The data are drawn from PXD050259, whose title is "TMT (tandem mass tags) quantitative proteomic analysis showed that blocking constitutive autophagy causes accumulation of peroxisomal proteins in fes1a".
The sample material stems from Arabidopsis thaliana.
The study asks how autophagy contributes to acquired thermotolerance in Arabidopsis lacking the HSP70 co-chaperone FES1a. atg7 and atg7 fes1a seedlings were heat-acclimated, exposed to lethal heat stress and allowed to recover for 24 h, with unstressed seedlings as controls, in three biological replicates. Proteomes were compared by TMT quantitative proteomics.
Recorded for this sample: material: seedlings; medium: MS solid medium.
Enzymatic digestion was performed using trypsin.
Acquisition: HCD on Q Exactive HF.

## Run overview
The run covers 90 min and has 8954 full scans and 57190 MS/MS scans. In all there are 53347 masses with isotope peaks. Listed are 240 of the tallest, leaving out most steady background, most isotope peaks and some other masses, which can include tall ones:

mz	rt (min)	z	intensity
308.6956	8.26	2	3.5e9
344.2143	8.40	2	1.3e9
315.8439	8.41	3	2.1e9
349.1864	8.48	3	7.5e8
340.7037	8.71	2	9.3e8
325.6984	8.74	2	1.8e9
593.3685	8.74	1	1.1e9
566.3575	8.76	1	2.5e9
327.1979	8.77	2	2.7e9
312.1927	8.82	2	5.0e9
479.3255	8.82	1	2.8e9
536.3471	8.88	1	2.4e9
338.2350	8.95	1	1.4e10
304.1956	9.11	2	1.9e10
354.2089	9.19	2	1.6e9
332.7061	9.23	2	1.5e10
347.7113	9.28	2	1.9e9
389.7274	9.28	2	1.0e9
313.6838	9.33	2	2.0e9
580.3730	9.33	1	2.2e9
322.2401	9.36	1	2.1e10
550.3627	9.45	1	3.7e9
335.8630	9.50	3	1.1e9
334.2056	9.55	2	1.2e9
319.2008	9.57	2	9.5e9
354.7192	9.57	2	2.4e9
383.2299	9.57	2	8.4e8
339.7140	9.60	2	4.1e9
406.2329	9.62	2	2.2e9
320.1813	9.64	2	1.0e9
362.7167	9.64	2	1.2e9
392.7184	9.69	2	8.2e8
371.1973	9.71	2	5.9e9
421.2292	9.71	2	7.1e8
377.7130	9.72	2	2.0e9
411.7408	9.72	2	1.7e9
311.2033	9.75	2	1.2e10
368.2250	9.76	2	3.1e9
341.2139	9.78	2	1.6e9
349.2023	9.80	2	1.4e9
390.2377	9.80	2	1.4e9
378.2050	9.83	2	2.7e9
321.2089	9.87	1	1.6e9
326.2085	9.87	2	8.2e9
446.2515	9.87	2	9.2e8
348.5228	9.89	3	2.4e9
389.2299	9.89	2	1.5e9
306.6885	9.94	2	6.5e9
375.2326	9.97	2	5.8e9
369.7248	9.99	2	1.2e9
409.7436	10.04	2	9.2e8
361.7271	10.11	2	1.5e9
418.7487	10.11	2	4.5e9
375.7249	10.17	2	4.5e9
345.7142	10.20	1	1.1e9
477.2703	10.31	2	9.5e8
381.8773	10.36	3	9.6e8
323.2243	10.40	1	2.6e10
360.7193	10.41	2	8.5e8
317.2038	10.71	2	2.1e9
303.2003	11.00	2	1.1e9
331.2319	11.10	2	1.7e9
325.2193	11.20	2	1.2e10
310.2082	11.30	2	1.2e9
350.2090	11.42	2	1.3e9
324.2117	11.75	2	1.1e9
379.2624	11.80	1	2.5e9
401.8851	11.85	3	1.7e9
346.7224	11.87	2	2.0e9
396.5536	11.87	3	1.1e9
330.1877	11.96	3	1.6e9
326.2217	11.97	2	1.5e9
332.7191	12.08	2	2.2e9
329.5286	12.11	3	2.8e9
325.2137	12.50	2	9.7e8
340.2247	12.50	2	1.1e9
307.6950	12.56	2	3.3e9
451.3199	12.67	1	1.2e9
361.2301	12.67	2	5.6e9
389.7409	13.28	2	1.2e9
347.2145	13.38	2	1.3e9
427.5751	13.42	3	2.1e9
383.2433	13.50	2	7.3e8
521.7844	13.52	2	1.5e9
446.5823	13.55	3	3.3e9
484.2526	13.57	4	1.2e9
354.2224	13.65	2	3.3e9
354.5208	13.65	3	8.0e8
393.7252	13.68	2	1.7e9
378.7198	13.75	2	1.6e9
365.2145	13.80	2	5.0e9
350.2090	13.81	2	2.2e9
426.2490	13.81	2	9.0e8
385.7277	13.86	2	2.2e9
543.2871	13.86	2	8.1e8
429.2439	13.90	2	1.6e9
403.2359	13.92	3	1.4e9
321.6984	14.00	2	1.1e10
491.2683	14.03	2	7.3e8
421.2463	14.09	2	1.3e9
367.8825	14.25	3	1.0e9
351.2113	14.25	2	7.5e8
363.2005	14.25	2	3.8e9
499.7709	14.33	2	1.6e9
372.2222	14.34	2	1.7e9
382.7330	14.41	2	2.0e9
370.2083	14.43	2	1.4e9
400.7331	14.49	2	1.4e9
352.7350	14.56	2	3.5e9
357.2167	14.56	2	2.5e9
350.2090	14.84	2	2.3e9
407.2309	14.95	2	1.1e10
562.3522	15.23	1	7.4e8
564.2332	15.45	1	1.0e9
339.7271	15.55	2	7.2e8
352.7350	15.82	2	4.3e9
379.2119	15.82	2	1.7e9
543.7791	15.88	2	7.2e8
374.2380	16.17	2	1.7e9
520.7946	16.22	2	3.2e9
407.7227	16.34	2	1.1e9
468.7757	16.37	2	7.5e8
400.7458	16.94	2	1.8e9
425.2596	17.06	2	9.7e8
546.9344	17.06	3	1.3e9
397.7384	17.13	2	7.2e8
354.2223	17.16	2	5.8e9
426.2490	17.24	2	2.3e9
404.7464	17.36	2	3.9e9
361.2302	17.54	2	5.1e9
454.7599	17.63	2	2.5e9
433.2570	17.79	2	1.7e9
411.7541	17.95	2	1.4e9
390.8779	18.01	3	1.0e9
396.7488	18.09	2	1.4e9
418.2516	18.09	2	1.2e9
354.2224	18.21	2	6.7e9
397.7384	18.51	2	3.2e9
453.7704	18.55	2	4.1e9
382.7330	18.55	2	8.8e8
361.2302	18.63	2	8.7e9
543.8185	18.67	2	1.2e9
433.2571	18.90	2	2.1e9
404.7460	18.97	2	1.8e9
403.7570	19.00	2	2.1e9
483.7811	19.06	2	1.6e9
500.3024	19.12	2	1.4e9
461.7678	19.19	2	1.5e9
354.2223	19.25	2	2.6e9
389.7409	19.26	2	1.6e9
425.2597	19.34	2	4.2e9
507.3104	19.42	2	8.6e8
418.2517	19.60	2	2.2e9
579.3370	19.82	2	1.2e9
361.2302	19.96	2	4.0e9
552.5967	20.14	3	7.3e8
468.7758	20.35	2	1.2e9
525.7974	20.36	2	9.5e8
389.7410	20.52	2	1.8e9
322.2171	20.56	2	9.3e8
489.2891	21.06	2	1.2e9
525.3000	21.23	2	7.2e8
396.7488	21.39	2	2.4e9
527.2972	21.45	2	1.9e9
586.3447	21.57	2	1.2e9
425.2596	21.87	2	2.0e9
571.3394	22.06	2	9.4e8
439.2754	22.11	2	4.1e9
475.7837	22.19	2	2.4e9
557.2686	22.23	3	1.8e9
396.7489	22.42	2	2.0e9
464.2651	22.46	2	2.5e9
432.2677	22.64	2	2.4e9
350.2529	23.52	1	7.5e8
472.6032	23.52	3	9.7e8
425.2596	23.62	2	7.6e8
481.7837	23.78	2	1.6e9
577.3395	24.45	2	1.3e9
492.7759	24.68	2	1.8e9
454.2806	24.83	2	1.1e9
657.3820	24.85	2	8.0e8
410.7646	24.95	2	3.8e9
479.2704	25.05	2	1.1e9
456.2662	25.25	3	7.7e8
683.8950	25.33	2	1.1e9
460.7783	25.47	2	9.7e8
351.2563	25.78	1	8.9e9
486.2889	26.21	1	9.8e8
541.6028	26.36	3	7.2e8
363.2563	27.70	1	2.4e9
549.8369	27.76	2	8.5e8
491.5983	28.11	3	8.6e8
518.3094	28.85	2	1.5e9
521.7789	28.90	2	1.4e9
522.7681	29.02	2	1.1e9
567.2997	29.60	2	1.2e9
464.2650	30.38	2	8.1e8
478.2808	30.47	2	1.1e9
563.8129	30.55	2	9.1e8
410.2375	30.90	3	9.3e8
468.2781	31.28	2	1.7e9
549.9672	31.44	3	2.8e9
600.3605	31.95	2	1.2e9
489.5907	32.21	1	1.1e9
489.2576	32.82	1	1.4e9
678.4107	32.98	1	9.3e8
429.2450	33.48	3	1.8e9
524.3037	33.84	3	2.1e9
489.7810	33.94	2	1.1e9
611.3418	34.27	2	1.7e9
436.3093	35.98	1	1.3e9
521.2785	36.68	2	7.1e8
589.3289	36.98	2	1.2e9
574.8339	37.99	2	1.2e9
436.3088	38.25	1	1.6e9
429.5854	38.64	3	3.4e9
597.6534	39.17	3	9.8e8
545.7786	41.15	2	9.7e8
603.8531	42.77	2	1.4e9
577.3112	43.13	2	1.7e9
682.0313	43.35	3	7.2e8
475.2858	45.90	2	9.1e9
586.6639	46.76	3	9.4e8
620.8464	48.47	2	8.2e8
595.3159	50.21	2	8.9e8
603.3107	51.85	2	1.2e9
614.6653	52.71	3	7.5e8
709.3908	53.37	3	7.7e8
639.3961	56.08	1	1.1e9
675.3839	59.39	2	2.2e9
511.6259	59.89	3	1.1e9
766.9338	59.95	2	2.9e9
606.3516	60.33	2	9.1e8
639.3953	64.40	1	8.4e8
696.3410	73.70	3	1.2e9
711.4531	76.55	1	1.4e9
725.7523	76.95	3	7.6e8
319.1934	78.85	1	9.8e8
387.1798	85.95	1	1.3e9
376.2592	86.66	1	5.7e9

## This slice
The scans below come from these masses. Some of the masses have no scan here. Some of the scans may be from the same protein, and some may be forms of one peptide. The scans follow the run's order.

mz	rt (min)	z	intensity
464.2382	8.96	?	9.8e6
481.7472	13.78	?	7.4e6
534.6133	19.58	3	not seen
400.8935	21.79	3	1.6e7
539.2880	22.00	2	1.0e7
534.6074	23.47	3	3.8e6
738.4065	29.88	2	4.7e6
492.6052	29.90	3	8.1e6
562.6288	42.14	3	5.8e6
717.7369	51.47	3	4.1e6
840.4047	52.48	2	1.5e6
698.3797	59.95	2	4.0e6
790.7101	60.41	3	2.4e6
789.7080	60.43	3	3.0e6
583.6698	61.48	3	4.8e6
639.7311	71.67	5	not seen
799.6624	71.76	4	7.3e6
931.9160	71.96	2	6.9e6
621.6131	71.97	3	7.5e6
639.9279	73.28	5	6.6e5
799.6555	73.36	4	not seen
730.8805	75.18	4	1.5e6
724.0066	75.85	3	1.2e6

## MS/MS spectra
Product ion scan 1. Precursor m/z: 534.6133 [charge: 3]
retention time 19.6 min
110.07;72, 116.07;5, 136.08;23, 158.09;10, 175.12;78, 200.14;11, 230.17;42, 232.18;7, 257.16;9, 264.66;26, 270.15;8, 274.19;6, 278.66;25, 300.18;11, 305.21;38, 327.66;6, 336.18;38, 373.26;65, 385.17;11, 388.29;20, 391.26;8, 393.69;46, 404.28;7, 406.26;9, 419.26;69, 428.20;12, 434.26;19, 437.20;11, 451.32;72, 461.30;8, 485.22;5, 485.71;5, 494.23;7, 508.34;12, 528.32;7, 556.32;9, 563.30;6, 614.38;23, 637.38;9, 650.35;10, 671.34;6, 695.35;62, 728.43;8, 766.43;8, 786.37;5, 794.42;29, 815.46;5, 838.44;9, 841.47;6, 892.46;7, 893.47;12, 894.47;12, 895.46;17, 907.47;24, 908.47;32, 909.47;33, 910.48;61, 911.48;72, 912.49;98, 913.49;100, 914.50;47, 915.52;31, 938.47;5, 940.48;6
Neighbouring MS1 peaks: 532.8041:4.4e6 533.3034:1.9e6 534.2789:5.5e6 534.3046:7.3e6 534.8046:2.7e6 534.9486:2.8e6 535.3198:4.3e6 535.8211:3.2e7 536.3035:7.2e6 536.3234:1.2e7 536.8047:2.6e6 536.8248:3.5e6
Peptide call: (tmtpro)-NHDDSNYK(tmtpro) selected as M+1
Assignment confidence: high, 99%
Source protein: 6-phosphogluconolactonase 3, chloroplastic (PGL3, Q84WW2) (or a close relative)
Fragment assignments: Imm-H 110.07; y1 451.32; b1 419.26; b4²⁺ 393.69; b3²⁺ 336.18; cleaved tag 305.21; b2²⁺ 278.66; y2 614.38; Imm-Y 136.08; b5-H2O²⁺ 428.20; b5²⁺ 437.20; b4-NH3²⁺ 385.17; b2 556.32; a1 391.26; b2-NH3²⁺ 270.15; y3 728.43; a2 528.32; b6²⁺ 494.23; b3 671.34; b3-NH3²⁺ 327.66; y4 815.46; b6-NH3²⁺ 485.71; b6-H2O²⁺ 485.22; b4 786.37

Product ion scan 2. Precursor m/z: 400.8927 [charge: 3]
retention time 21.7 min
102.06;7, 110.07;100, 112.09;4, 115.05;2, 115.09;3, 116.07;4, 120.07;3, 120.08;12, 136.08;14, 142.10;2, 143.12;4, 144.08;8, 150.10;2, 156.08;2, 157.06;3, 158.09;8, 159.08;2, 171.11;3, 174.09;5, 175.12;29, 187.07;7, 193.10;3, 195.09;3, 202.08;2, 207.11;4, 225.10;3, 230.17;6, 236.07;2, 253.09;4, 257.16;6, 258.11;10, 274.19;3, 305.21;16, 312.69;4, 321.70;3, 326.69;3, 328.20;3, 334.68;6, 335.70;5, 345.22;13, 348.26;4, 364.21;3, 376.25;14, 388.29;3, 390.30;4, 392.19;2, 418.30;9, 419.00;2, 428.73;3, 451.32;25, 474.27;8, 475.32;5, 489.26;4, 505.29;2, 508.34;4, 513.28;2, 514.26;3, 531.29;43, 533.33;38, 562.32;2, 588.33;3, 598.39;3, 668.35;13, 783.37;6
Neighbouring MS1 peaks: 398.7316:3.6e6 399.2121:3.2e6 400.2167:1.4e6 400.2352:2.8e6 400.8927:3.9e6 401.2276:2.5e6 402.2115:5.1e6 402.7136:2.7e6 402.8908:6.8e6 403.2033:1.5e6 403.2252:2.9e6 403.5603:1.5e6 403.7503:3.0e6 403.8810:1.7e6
Peptide call: (tmtpro)-LDHGEAVR
Assignment confidence: high, 99%
Source protein: Callose synthase 10 (CALS10, Q9SJM0)
Fragment assignments: Imm-H 110.07; y5 531.29; b2 533.33; y1 175.12; cleaved tag 305.21; y3 345.22; y6 668.35; internal-GEA 258.11; b1 418.30; y4 474.27; y1-NH3 158.09; internal-GE 187.07; Imm-E 102.06; y7 783.37; y6²⁺ 334.68; y2-NH3 257.16; b3²⁺ 335.70; internal-DH 253.09; internal-AV-CO 143.12; Imm-R-NH3 112.09; a1 390.30; y3-NH3 328.20; b3-H2O²⁺ 326.69; b4²⁺ 364.21; internal-AV 171.11; b5²⁺ 428.73; y2 274.19; internal-DH-CO 225.10; internal-HG 195.09; y5-NH3 514.26; y5-H2O 513.28; internal-GE-CO 159.08; y7²⁺ 392.19

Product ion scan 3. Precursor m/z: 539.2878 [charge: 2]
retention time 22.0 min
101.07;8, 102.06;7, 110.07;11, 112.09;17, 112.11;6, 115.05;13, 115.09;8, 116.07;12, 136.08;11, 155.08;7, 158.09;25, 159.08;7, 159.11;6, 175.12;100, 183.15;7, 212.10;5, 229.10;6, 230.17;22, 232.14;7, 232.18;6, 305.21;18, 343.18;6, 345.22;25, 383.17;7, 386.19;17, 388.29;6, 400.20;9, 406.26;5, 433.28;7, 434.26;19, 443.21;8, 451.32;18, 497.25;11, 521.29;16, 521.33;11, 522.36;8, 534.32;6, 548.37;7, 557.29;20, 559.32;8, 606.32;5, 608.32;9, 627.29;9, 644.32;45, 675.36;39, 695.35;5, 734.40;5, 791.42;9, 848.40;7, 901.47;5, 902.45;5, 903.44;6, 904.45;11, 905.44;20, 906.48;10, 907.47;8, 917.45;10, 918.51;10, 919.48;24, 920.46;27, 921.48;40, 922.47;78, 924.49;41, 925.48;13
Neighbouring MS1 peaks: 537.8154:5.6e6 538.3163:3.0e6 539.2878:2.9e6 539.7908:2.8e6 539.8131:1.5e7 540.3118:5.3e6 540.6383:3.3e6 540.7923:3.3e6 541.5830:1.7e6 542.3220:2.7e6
Peptide call: (tmtpro)-ESPGPMR
Assignment confidence: fairly high, 95%
Source protein: Ribonuclease III domain-containing protein RNC1, chloroplastic (RNC1, Q9SZV0)
Fragment assignments: y1 175.12; y6 644.32; b4 675.36; y1-NH3 158.09; y5 557.29; b1 434.26; cleaved tag 305.21; Imm-R-NH3 112.09; y3-NH3 386.19; b2 521.29; y6-NH3 627.29; y4-NH3 443.21; internal-PGPM 383.17; Imm-E 102.06; a1 406.26

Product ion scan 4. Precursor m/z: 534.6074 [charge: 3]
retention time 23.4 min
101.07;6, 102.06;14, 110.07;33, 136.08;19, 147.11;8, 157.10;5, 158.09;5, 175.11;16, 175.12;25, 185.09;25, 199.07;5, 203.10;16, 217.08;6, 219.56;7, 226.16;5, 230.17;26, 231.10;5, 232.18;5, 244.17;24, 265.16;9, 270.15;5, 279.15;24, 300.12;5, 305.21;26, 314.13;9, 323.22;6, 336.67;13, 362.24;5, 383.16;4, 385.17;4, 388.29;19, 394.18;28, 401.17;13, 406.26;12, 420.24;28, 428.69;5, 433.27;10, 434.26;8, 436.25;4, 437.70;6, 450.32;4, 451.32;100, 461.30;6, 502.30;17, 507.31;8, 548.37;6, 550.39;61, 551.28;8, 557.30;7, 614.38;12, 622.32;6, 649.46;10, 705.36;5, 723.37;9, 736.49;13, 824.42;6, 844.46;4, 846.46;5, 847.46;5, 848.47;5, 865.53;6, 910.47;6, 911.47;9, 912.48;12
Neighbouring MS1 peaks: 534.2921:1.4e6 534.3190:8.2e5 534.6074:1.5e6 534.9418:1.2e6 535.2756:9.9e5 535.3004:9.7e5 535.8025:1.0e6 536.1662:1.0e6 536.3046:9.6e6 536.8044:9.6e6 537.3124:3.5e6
Peptide call: (tmtpro)-N(deam)HDDSNYK(tmtpro)
Assignment confidence: high, 99%
Source protein: 6-phosphogluconolactonase 3, chloroplastic (PGL3, Q84WW2) (or a close relative)
Fragment assignments: y1 451.32; Imm-H 110.07; b1 420.24; b4²⁺ 394.18; cleaved tag 305.21; b2²⁺ 279.15; Imm-Y 136.08; b3²⁺ 336.67; y2 614.38; y5-H2O 912.48; b2 557.30; b5²⁺ 437.70; b2-H2O²⁺ 270.15; b5-H2O²⁺ 428.69; b4-H2O²⁺ 385.17

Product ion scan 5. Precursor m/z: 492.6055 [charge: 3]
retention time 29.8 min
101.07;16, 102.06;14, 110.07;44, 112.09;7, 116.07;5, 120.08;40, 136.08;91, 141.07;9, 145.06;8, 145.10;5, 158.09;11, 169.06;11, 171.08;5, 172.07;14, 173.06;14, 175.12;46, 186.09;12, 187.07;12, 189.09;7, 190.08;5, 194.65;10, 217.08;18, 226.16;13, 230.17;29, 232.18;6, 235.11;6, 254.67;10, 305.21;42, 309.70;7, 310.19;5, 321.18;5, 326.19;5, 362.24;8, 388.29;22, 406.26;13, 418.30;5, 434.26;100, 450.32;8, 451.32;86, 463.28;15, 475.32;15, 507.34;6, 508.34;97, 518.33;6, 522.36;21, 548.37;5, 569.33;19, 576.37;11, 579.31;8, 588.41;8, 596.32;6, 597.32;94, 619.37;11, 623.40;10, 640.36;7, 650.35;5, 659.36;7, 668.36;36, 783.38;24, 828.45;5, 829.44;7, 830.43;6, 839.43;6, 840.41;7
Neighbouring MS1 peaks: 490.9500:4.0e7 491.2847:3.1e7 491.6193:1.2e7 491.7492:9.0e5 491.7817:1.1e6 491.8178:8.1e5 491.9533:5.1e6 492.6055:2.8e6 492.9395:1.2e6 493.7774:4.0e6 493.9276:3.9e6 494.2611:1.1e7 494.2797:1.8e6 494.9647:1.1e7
Peptide call: (tmtpro)-EYADGQGK(tmtpro)
Assignment confidence: high, 99%
Source protein: Peroxidase 37 (PER37, Q9LDN9)
Fragment assignments: b1 434.26; y2 508.34; b2 597.32; Imm-Y 136.08; y1 451.32; cleaved tag 305.21; b3 668.36; b4 783.38; a2 569.33; Imm-Q 101.07; internal-DG 173.06; Imm-E 102.06; a1 406.26; y1²⁺ 226.16; internal-GQ 186.09; internal-AD 187.07; internal-GQ-CO 158.09; y3-NH3 619.37; y2²⁺ 254.67; internal-DG-CO 145.06; b2-H2O 579.31; a3 640.36; b5 840.41; internal-YA 235.11; y3-NH3²⁺ 310.19; b3-H2O 650.35

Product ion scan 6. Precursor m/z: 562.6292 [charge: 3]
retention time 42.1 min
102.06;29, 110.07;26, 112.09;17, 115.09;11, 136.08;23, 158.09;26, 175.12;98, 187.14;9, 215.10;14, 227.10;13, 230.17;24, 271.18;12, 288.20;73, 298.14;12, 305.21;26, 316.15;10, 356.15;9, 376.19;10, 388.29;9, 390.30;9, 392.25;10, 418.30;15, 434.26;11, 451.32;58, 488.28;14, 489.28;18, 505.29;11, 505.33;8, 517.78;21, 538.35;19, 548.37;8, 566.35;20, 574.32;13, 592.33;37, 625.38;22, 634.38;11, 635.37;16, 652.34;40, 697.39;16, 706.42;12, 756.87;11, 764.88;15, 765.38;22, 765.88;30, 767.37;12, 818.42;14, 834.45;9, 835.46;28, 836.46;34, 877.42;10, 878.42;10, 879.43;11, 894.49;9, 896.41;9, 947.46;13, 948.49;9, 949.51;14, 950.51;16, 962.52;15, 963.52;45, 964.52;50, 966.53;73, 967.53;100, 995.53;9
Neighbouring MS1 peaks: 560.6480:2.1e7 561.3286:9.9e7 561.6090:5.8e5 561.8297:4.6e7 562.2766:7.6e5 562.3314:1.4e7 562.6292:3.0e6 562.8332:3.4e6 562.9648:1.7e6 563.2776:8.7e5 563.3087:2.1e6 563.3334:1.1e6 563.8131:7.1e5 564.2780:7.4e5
Peptide call: (tmtpro)-SLREEDYLSNR
Assignment confidence: high, 98%
Source protein: Callose synthase 10 (CALS10, Q9SJM0)
Fragment assignments: y1 175.12; y5 652.34; Imm-E 102.06; cleaved tag 305.21; y1-NH3 158.09; Imm-Y 136.08; b6²⁺ 517.78; y4 489.28; Imm-R-NH3 112.09; y6 767.37; b1 392.25; y3 376.19; y7 896.41; b2 505.33

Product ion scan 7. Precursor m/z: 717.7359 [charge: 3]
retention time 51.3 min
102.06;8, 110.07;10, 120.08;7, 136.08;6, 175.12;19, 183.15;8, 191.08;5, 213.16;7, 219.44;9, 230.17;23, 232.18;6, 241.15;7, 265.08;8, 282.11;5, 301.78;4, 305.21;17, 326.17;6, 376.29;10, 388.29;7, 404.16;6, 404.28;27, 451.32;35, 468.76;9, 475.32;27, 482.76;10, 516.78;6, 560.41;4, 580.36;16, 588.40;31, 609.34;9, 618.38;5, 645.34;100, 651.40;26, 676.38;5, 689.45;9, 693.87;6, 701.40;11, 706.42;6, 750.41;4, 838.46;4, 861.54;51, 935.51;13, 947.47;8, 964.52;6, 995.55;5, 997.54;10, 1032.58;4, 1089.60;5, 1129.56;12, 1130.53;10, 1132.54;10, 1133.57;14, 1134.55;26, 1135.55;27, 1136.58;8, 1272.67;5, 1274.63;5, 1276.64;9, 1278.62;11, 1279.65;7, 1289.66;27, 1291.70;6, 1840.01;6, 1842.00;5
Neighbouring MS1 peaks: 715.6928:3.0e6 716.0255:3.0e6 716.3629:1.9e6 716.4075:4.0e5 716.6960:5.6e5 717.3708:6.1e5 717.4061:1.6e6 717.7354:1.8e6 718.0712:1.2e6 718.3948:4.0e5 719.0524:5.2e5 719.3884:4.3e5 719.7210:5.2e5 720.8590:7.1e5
Peptide call: (tmtpro)-GTSREEPLDPIAEK(tmtpro) selected as M+1
Assignment confidence: high, 99%
Source protein: Eukaryotic translation initiation factor 3 subunit J (At5g37475, Q8GRX2)
Fragment assignments: b9²⁺ 645.34; y5 861.54; y1 451.32; b9 1289.66; y3 651.40; cleaved tag 305.21; y2 580.36; b6²⁺ 482.76; Imm-E 102.06; b6-NH3 947.47; internal-PLD 326.17; b10²⁺ 693.87; b6 964.52; b4 706.42; b11²⁺ 750.41

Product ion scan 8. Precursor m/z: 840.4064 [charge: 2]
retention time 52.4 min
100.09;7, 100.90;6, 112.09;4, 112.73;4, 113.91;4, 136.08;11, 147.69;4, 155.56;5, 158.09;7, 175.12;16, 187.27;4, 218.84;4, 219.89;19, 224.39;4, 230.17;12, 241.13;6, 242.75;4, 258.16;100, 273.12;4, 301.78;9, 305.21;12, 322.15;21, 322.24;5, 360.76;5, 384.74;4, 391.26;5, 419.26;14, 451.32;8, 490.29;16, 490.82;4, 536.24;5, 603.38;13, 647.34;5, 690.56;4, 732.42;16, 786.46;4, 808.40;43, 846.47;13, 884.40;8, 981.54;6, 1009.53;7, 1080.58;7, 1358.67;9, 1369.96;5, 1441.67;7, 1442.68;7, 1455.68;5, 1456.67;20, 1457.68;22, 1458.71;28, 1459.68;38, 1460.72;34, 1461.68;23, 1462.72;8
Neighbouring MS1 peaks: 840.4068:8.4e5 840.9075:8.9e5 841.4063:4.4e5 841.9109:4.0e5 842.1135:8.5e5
Peptide call: unknown

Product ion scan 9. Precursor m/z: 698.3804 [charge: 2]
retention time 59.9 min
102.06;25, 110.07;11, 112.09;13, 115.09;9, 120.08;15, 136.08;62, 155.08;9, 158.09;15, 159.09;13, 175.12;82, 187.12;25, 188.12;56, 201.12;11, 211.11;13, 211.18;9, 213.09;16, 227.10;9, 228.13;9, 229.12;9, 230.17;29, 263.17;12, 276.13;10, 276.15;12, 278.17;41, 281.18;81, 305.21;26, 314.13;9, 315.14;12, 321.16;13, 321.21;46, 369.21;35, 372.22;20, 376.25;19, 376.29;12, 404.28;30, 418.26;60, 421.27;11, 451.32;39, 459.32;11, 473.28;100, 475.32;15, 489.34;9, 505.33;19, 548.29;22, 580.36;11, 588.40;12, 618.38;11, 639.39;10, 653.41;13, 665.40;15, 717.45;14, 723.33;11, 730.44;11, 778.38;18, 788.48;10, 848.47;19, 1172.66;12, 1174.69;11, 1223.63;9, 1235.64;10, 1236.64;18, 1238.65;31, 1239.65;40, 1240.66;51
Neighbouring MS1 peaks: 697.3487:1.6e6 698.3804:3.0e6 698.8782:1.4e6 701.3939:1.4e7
Peptide call: (tmtpro)-AIETELMER
Assignment confidence: fairly high, 90%
Source protein: Protein MAK16 homolog (At1g23280, F4I4Q1)
Fragment assignments: y1 175.12; cleaved tag 305.21; Imm-E 102.06; y4 548.29; b5 848.47; b1 376.25; y6 778.38; y1-NH3 158.09; Imm-R-NH3 112.09; b3 618.38; b2 489.34

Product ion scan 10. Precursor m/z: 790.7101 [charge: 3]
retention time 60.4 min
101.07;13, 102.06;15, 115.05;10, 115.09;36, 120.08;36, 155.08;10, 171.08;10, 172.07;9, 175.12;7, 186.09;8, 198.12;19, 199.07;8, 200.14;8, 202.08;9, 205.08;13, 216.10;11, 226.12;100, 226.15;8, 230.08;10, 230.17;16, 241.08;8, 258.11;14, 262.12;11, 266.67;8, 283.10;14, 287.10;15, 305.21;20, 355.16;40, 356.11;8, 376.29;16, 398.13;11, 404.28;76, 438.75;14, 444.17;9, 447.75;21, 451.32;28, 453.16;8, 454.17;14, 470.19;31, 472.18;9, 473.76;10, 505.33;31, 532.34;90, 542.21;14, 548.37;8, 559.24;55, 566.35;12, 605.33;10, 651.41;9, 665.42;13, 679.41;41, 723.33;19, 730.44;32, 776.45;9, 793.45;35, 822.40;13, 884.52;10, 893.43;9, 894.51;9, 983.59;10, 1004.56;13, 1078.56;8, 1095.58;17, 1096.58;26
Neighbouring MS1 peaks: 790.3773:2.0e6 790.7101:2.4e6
Peptide call: (tmtpro)-VQFNTSNIEGGGDGQPQEDA selected as M+3
Assignment confidence: fairly high, 90%
Source protein: NAD(P)H-quinone oxidoreductase subunit M, chloroplastic (ndhM, Q2V2S7)
Fragment assignments: b2 532.34; b1 404.28; y5 559.24; b3 679.41; internal-PQE 355.16; Imm-F 120.08; b4 793.45; internal-PQED 470.19; b7 M+1 1096.58; cleaved tag 305.21; b7 1095.58; a1 376.29; internal-GGGD 287.10; Imm-E 102.06; y5-NH3 542.21; y2 205.08; Imm-Q 101.07; internal-GGD 230.08; internal-GGG 172.07; a3 651.41; y4-H2O 444.17

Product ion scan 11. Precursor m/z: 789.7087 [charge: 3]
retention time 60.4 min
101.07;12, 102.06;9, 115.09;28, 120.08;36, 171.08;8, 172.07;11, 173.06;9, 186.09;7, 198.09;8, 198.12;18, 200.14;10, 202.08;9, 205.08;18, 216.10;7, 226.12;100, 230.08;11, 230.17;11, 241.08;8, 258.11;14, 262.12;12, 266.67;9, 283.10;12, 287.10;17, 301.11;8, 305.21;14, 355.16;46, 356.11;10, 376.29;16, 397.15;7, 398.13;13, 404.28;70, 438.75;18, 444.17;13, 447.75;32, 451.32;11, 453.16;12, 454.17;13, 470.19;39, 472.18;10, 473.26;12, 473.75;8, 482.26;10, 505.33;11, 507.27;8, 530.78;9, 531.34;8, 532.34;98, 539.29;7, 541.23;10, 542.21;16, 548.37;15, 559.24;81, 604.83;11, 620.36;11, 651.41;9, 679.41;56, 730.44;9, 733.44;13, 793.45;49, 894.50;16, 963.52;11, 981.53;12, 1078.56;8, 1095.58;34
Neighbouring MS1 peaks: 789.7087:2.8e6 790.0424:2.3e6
Peptide call: (tmtpro)-VQFNTSNIEGGGDGQPQEDA
Assignment confidence: fairly high, 90%
Source protein: NAD(P)H-quinone oxidoreductase subunit M, chloroplastic (ndhM, Q2V2S7)
Fragment assignments: internal-QP 226.12; b2 532.34; y5 559.24; b1 404.28; b3 679.41; b4 793.45; internal-PQE 355.16; internal-PQED 470.19; Imm-F 120.08; b7 1095.58; internal-QP-CO 198.12; y2 205.08; internal-GGGD 287.10; b5 894.50; a1 376.29; y5-NH3 542.21; cleaved tag 305.21; internal-QE 258.11; y4-H2O 444.17; b6 981.53; internal-FN 262.12; Imm-Q 101.07; internal-GGG 172.07; b6-H2O 963.52; internal-GGD 230.08; y5-H2O 541.23; a3 651.41; internal-SN 202.08; Imm-E 102.06; internal-GD 173.06; b7-NH3 1078.56; internal-NT-H2O 198.09; internal-DGQ 301.11; internal-NT 216.10; internal-GQ 186.09

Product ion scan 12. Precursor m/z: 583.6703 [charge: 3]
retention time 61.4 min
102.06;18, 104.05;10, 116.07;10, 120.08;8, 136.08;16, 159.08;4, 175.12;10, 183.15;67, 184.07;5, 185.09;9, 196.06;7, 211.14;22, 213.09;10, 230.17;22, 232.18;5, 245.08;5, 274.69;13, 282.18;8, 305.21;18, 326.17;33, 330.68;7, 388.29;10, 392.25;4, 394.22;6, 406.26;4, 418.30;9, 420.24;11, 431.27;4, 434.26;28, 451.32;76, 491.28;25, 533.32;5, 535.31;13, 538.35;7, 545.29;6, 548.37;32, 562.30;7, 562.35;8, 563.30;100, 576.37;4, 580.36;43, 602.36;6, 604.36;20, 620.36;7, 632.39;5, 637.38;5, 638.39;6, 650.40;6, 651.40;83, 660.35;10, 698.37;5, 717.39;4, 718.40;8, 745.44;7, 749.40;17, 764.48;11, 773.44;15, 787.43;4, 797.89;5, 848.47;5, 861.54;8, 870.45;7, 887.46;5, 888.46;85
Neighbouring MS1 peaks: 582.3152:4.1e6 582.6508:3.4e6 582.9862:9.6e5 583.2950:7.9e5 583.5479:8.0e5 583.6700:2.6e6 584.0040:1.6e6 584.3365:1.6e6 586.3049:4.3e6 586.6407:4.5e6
Peptide call: (tmtpro)-EEPLDPIAEK(tmtpro)
Assignment confidence: high, 99%
Source protein: Eukaryotic translation initiation factor 3 subunit J (At5g37475, Q8GRX2)
Fragment assignments: b2 563.30; b5 888.46; y3 651.40; y1 451.32; internal-PL-CO 183.15; y2 580.36; internal-PLD 326.17; b1 434.26; internal-PL 211.14; cleaved tag 305.21; Imm-E 102.06; b4 773.44; a2 535.31; y4 764.48; internal-DP 213.09; b3 660.35; internal-DP-CO 185.09; internal-PIA 282.18; y2-H2O 562.35; y5 861.54; a4 745.44; b5-H2O 870.45; b2-H2O 545.29; a1 406.26; y5²⁺ 431.27
Probably co-isolated: (tmtpro)-SVEEVMEGEK(tmtpro) [z=3] - b3 620.36; y3 637.38; b4 749.40; b5 848.47

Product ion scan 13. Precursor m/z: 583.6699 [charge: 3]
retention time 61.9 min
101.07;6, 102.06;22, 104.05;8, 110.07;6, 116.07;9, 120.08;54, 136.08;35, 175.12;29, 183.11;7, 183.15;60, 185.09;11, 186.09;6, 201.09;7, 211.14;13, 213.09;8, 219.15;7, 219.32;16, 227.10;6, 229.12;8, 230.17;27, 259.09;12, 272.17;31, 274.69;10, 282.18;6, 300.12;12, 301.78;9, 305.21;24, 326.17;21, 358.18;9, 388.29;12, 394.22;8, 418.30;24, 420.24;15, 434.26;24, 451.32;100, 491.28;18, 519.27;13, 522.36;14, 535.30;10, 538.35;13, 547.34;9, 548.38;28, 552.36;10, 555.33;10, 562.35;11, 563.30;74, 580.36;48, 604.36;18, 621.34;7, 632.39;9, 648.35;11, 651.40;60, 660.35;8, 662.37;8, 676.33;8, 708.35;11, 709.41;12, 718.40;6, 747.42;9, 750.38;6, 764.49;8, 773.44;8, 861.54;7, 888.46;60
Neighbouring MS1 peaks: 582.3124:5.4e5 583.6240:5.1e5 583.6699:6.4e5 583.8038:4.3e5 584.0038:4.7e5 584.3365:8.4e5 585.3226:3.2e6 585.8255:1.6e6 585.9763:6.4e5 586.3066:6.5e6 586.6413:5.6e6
The same precursor as scan 12. Shared peaks include scan 12's b3, b4, b5, y1, y2, y3, y4 and y5.
Peptide call: (tmtpro)-EEPLDPIAEK(tmtpro)
Assignment confidence: high, 99%
Source protein: Eukaryotic translation initiation factor 3 subunit J (At5g37475, Q8GRX2)
Fragment assignments: y1 451.32; b2 563.30; b5 888.46; y3 651.40; y2 580.36; cleaved tag 305.21; b1 434.26; Imm-E 102.06; internal-PLD 326.17; y2-H2O 562.35; a2 535.30; b4 773.44; y4 764.49; b3 660.35; y5 861.54; internal-PIA 282.18

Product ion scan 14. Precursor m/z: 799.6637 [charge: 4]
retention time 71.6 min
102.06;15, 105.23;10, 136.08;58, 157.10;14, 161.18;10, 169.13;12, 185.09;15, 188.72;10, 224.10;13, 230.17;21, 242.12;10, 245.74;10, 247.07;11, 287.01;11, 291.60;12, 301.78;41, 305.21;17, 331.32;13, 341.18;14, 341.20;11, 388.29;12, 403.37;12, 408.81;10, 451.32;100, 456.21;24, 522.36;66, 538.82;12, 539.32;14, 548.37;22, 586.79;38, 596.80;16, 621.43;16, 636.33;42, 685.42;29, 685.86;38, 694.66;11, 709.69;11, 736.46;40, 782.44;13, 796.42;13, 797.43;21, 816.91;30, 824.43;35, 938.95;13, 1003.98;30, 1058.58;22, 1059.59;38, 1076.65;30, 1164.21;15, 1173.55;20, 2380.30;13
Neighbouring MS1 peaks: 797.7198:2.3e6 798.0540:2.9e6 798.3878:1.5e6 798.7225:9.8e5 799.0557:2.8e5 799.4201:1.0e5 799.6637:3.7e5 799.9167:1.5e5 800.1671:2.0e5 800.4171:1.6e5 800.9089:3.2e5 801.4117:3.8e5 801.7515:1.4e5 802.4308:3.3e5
Peptide call: (tmtpro)-NNAGYPHNVVFDEDEIPSGVDVAK(tmtpro) selected as M+1
Assignment confidence: fairly high, 90%
Source protein: Plastocyanin major isoform, chloroplastic (DRT112, P42699)
Fragment assignments: y1 451.32; y2 522.36; Imm-Y 136.08; b9²⁺ 636.33; y4 736.46; b8²⁺ 586.79; b10²⁺ 685.86; b5 824.43; b12²⁺ 816.91; internal-PSGVD 456.21; cleaved tag 305.21; y3 621.43; Imm-E 102.06; internal-PS 185.09; y8²⁺ M+1 539.32; internal-GV 157.10; internal-PSGV 341.18; b14²⁺ 938.95; internal-PSG-H2O 224.10; y8²⁺ 538.82; internal-PSG 242.12

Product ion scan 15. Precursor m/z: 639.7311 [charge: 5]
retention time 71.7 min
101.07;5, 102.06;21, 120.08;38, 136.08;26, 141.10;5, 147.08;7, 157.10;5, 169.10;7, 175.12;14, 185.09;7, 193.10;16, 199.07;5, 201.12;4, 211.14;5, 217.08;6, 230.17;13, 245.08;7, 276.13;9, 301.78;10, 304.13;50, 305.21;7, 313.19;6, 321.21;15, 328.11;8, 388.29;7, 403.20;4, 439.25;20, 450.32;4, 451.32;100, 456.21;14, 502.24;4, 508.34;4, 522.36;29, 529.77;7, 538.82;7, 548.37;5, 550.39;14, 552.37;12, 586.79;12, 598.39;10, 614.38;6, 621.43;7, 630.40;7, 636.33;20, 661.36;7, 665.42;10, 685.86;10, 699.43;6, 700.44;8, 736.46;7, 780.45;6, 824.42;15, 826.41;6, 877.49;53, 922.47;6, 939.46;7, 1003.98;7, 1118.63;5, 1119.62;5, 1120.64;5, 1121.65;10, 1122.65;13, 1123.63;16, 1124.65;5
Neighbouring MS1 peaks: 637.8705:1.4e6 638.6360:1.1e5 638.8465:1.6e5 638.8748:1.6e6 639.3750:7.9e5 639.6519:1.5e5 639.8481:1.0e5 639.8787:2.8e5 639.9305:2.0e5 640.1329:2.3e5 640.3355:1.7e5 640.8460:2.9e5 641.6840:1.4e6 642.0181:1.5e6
Peptide call: (tmtpro)-NNAGYPHNVVFDEDEIPSGVDVAK(tmtpro)
Assignment confidence: fairly high, 90%
Source protein: Plastocyanin major isoform, chloroplastic (DRT112, P42699)
Fragment assignments: y1 451.32; Imm-F 120.08; y2 522.36; Imm-Y 136.08; Imm-E 102.06; b9²⁺ 636.33; b5 824.42; internal-PSGVD 456.21; b8²⁺ 586.79; b10²⁺ 685.86; y3 621.43; y4 736.46; cleaved tag 305.21; b4 661.36; y8²⁺ 538.82; b7²⁺ 529.77; internal-NVV 313.19

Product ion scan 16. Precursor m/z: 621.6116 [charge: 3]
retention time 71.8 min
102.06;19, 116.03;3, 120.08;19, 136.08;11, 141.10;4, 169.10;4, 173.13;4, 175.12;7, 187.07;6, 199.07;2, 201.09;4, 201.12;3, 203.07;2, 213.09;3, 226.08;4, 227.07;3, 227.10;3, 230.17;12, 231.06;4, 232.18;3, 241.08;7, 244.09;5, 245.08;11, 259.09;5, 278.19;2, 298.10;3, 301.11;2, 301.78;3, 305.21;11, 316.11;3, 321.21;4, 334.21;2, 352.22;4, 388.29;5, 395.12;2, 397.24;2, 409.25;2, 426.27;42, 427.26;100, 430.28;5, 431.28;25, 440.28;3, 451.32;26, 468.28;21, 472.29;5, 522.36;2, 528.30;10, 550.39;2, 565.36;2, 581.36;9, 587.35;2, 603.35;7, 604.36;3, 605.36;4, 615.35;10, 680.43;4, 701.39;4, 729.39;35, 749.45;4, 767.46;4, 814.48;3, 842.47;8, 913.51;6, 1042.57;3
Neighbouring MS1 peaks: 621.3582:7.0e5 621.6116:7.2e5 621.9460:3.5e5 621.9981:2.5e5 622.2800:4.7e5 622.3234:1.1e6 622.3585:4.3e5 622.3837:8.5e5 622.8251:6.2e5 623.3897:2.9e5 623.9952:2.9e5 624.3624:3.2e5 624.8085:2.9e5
Peptide call: (tmtpro)-YFNIAENEGEEED
Assignment confidence: fairly high, 90%
Source protein: Large ribosomal subunit protein eL22z (RPL22B, Q9M9W1)
Fragment assignments: b3 729.39; b1 468.28; Imm-E 102.06; Imm-F 120.08; y2-H2O 245.08; cleaved tag 305.21; Imm-Y 136.08; b2 615.35; b4 842.47; b5 913.51; a3 701.39; y1-H2O 116.03; a1 440.28; internal-EGE 316.11; internal-EGE-H2O 298.10; a2 587.35; internal-NEG 301.11

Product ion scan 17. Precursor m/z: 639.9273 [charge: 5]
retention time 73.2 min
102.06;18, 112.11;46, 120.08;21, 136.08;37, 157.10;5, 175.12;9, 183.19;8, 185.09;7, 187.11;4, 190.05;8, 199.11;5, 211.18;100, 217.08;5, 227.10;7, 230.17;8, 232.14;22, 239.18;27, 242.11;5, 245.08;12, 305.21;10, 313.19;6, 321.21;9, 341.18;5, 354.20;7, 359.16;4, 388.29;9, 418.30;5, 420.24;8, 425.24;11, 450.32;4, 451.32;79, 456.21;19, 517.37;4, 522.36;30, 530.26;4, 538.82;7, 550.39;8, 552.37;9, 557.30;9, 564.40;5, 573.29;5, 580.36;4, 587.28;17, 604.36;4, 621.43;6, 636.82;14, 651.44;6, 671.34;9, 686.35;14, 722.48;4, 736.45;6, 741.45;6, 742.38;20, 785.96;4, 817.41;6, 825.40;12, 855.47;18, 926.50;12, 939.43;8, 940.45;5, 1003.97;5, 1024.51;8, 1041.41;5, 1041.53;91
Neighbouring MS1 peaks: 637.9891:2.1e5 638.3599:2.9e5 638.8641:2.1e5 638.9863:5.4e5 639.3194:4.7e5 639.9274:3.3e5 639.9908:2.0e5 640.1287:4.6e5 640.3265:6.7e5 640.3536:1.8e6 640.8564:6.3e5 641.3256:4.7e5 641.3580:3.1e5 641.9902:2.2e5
Compared with scan 15, the neutral mass is about 0.98 Da heavier. Recurring here: that scan's y1, y2, y3, y4 and y8²⁺. Moved by the same mass, divided by the ion's charge: scan 15's b5 to 825.40, b7²⁺ to 530.26, b8²⁺ to 587.28, b9²⁺ to 636.82, b10²⁺ to 686.35.
Peptide call: (tmtpro)-N(deam)NAGYPHNVVFDEDEIPSGVDVAK(tmtpro)
Assignment confidence: fairly high, 95%
Source protein: Plastocyanin major isoform, chloroplastic (DRT112, P42699)
Fragment assignments: y1 451.32; Imm-Y 136.08; y2 522.36; Imm-F 120.08; internal-PSGVD 456.21; Imm-E 102.06; b8²⁺ 587.28; b9²⁺ 636.82; b10²⁺ 686.35; b5 825.40; cleaved tag 305.21; b1 420.24; b14²⁺ 939.43; y8²⁺ 538.82; y4 736.45; y3 621.43; internal-NVV 313.19; b12²⁺ 817.41; internal-PSG 242.11; internal-PSGV 341.18; b7²⁺ 530.26; internal-SGVD 359.16

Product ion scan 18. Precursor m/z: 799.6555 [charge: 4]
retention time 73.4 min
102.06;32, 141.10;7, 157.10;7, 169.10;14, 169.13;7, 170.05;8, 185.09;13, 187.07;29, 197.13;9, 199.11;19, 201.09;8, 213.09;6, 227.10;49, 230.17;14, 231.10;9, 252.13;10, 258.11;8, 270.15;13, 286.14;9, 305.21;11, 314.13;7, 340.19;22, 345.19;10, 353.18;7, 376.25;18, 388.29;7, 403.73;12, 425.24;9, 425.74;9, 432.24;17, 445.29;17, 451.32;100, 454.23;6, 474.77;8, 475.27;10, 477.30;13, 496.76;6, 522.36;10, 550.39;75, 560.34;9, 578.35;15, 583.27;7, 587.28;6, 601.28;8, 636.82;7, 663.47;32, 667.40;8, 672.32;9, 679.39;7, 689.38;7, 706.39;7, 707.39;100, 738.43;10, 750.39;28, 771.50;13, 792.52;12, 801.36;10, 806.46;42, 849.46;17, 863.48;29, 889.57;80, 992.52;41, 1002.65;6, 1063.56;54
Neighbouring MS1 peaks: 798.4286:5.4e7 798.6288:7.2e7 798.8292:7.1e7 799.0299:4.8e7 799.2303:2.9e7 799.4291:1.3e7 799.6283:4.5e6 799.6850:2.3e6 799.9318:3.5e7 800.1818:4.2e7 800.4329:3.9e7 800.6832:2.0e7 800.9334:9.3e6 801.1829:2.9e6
Peptide call: (tmtpro)-N(deam)NAGYPHNVVFDEDEIPSGVDVAK(tmtpro)
Assignment confidence: very low, 25%
Lower-ranked matches: (tmtpro)-NN(deam)AGYPHNVVFDEDEIPSGVDVAK(tmtpro) [very low, 10%]; (tmtpro)-NNAGYPHN(deam)VVFDEDEIPSGVDVAK(tmtpro) [very low, 10%]
Source protein: Plastocyanin major isoform, chloroplastic (DRT112, P42699), if the peptide is right
Fragment assignments, taking the likeliest candidate: y1 451.32; Imm-E 102.06; cleaved tag 305.21; y2 522.36; b9²⁺ 636.82; b8²⁺ 587.28

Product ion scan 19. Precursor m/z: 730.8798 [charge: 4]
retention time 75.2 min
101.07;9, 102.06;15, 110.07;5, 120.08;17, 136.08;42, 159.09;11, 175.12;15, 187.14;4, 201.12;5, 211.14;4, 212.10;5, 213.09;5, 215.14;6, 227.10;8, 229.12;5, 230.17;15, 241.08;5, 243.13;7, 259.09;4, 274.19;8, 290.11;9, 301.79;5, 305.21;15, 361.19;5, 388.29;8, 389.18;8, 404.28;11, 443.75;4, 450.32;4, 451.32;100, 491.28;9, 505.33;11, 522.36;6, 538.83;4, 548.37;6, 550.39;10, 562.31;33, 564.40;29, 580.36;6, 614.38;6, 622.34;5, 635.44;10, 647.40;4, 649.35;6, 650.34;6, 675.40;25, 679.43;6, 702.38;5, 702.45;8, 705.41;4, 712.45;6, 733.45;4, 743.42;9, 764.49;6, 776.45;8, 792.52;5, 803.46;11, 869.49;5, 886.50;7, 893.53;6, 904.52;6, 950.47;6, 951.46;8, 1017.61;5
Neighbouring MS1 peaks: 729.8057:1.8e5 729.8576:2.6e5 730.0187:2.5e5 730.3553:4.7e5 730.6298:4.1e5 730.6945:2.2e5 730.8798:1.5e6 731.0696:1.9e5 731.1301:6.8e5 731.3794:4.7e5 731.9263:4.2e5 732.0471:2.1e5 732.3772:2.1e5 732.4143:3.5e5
Peptide call: (tmtpro)-GEAIQTIDM(ox)NQDNYLEEAIK(tmtpro) selected as M+1
Assignment confidence: fairly high, 95%
Source protein: Callose synthase 10 (CALS10, Q9SJM0)
Fragment assignments: y1 451.32; Imm-Y 136.08; b3 562.31; y2 564.40; b4 675.40; cleaved tag 305.21; Imm-E 102.06; b5 803.46; y3 635.44; b2 491.28; Imm-Q 101.07; y2-NH3²⁺ 274.19; b6-H2O 886.50; internal-LE 243.13; b6 904.52; y4 764.49; internal-TI 215.14; y5 893.53; internal-ID-CO 201.12; internal-ID 229.12; internal-EE-H2O 241.08; internal-EE 259.09; a4 647.40; internal-TI-CO 187.14

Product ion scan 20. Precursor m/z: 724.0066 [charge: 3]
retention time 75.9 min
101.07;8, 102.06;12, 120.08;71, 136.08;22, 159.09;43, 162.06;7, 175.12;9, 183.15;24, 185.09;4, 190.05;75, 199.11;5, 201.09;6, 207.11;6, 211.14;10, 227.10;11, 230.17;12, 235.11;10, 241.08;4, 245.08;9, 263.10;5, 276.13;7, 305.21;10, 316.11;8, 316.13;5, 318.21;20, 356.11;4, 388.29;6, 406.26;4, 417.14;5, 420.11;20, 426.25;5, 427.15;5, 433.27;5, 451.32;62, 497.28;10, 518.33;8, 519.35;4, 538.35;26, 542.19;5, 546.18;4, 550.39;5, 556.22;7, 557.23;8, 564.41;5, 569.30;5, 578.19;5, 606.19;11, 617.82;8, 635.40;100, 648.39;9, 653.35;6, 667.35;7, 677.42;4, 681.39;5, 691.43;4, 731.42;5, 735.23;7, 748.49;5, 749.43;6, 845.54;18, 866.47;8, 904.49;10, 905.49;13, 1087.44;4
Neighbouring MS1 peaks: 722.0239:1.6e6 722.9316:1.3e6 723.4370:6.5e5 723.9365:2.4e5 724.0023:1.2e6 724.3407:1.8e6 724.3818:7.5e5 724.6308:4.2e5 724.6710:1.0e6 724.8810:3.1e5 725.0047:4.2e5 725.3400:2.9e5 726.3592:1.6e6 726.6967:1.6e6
Peptide call: (ac)-M(ox)DDWEAEDFQPLPSK(tmtpro)
Assignment confidence: high, 99%
Source protein: Eukaryotic translation initiation factor 3 subunit J (At5g37475, Q8GRX2)
Fragment assignments: y3 635.40; b1 190.05; Imm-F 120.08; y1 451.32; Imm-W 159.09; y2 538.35; internal-PL-CO 183.15; b3 420.11; y3²⁺ 318.21; y5 845.54; Imm-E 102.06; b4 606.19; internal-DF-CO 235.11; cleaved tag 305.21; internal-PL 211.14; internal-ED 245.08; internal-AED 316.11; Imm-Q 101.07; internal-FQ 276.13; b5 735.23; a1 162.06; internal-EA 201.09; internal-DF 263.10; y4 748.49; b4-CH4SO 542.19; internal-DDW 417.14; a4 578.19; internal-PS 185.09; b3-CH4SO 356.11; b2-CH4SO 241.08; internal-DDWE 546.18
Probably co-isolated: (tmtpro)-TLETFWDDEDDAPGPR [z=3] - y1 175.12; y4 426.25; y5 497.28; b2 519.35; b3 648.39; b4 749.43

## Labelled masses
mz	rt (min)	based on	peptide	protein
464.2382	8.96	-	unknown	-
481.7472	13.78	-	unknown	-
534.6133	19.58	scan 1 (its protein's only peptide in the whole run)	(tmtpro)-NHDDSNYK(tmtpro) selected as M+1	PGL3 (or a close relative) (rests on one peptide)
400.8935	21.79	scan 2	(tmtpro)-LDHGEAVR	CALS10
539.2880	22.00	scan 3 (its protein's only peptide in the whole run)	(tmtpro)-ESPGPMR	RNC1 (rests on one peptide)
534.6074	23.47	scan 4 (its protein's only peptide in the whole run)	(tmtpro)-N(deam)HDDSNYK(tmtpro)	PGL3 (or a close relative) (rests on one peptide)
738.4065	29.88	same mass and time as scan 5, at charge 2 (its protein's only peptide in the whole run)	(tmtpro)-EYADGQGK(tmtpro)	PER37 (rests on one peptide)
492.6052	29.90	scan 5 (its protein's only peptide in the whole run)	(tmtpro)-EYADGQGK(tmtpro)	PER37 (rests on one peptide)
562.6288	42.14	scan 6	(tmtpro)-SLREEDYLSNR	CALS10
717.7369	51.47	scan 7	(tmtpro)-GTSREEPLDPIAEK(tmtpro) selected as M+1	Eukaryotic translation initiation factor 3 subunit J (Q8GRX2)
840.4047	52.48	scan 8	unknown	-
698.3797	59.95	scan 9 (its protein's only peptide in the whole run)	(tmtpro)-AIETELMER	Protein MAK16 homolog (F4I4Q1) (rests on one peptide)
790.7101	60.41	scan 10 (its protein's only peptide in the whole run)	(tmtpro)-VQFNTSNIEGGGDGQPQEDA selected as M+3	ndhM (rests on one peptide)
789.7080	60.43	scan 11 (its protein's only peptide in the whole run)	(tmtpro)-VQFNTSNIEGGGDGQPQEDA	ndhM (rests on one peptide)
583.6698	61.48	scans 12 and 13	(tmtpro)-EEPLDPIAEK(tmtpro)	Eukaryotic translation initiation factor 3 subunit J (Q8GRX2)
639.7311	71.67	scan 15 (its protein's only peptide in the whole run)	(tmtpro)-NNAGYPHNVVFDEDEIPSGVDVAK(tmtpro)	DRT112 (rests on one peptide)
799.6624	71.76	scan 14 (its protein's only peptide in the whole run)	(tmtpro)-NNAGYPHNVVFDEDEIPSGVDVAK(tmtpro) selected as M+1	DRT112 (rests on one peptide)
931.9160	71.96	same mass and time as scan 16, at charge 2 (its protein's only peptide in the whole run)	(tmtpro)-YFNIAENEGEEED	RPL22B (rests on one peptide)
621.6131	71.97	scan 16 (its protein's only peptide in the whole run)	(tmtpro)-YFNIAENEGEEED	RPL22B (rests on one peptide)
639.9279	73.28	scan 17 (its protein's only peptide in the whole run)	(tmtpro)-N(deam)NAGYPHNVVFDEDEIPSGVDVAK(tmtpro)	DRT112 (rests on one peptide)
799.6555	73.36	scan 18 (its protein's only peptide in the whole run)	(tmtpro)-N(deam)NAGYPHNVVFDEDEIPSGVDVAK(tmtpro) (only a guess)	DRT112, if the peptide is right (rests on one peptide)
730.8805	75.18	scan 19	(tmtpro)-GEAIQTIDM(ox)NQDNYLEEAIK(tmtpro) selected as M+1	CALS10
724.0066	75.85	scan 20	(ac)-M(ox)DDWEAEDFQPLPSK(tmtpro)	Eukaryotic translation initiation factor 3 subunit J (Q8GRX2)

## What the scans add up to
- Scans 2, 6 and 19: 3 peptides of Callose synthase 10 (CALS10, Q9SJM0). These scans cover residues 385-392, 814-824 and 1293-1312 of its 1904 residues.
- Scans 7, 12, 13 and 20: 3 peptides of Eukaryotic translation initiation factor 3 subunit J (At5g37475, Q8GRX2). These scans cover residues 1-15 and 76-89 of its 225 residues.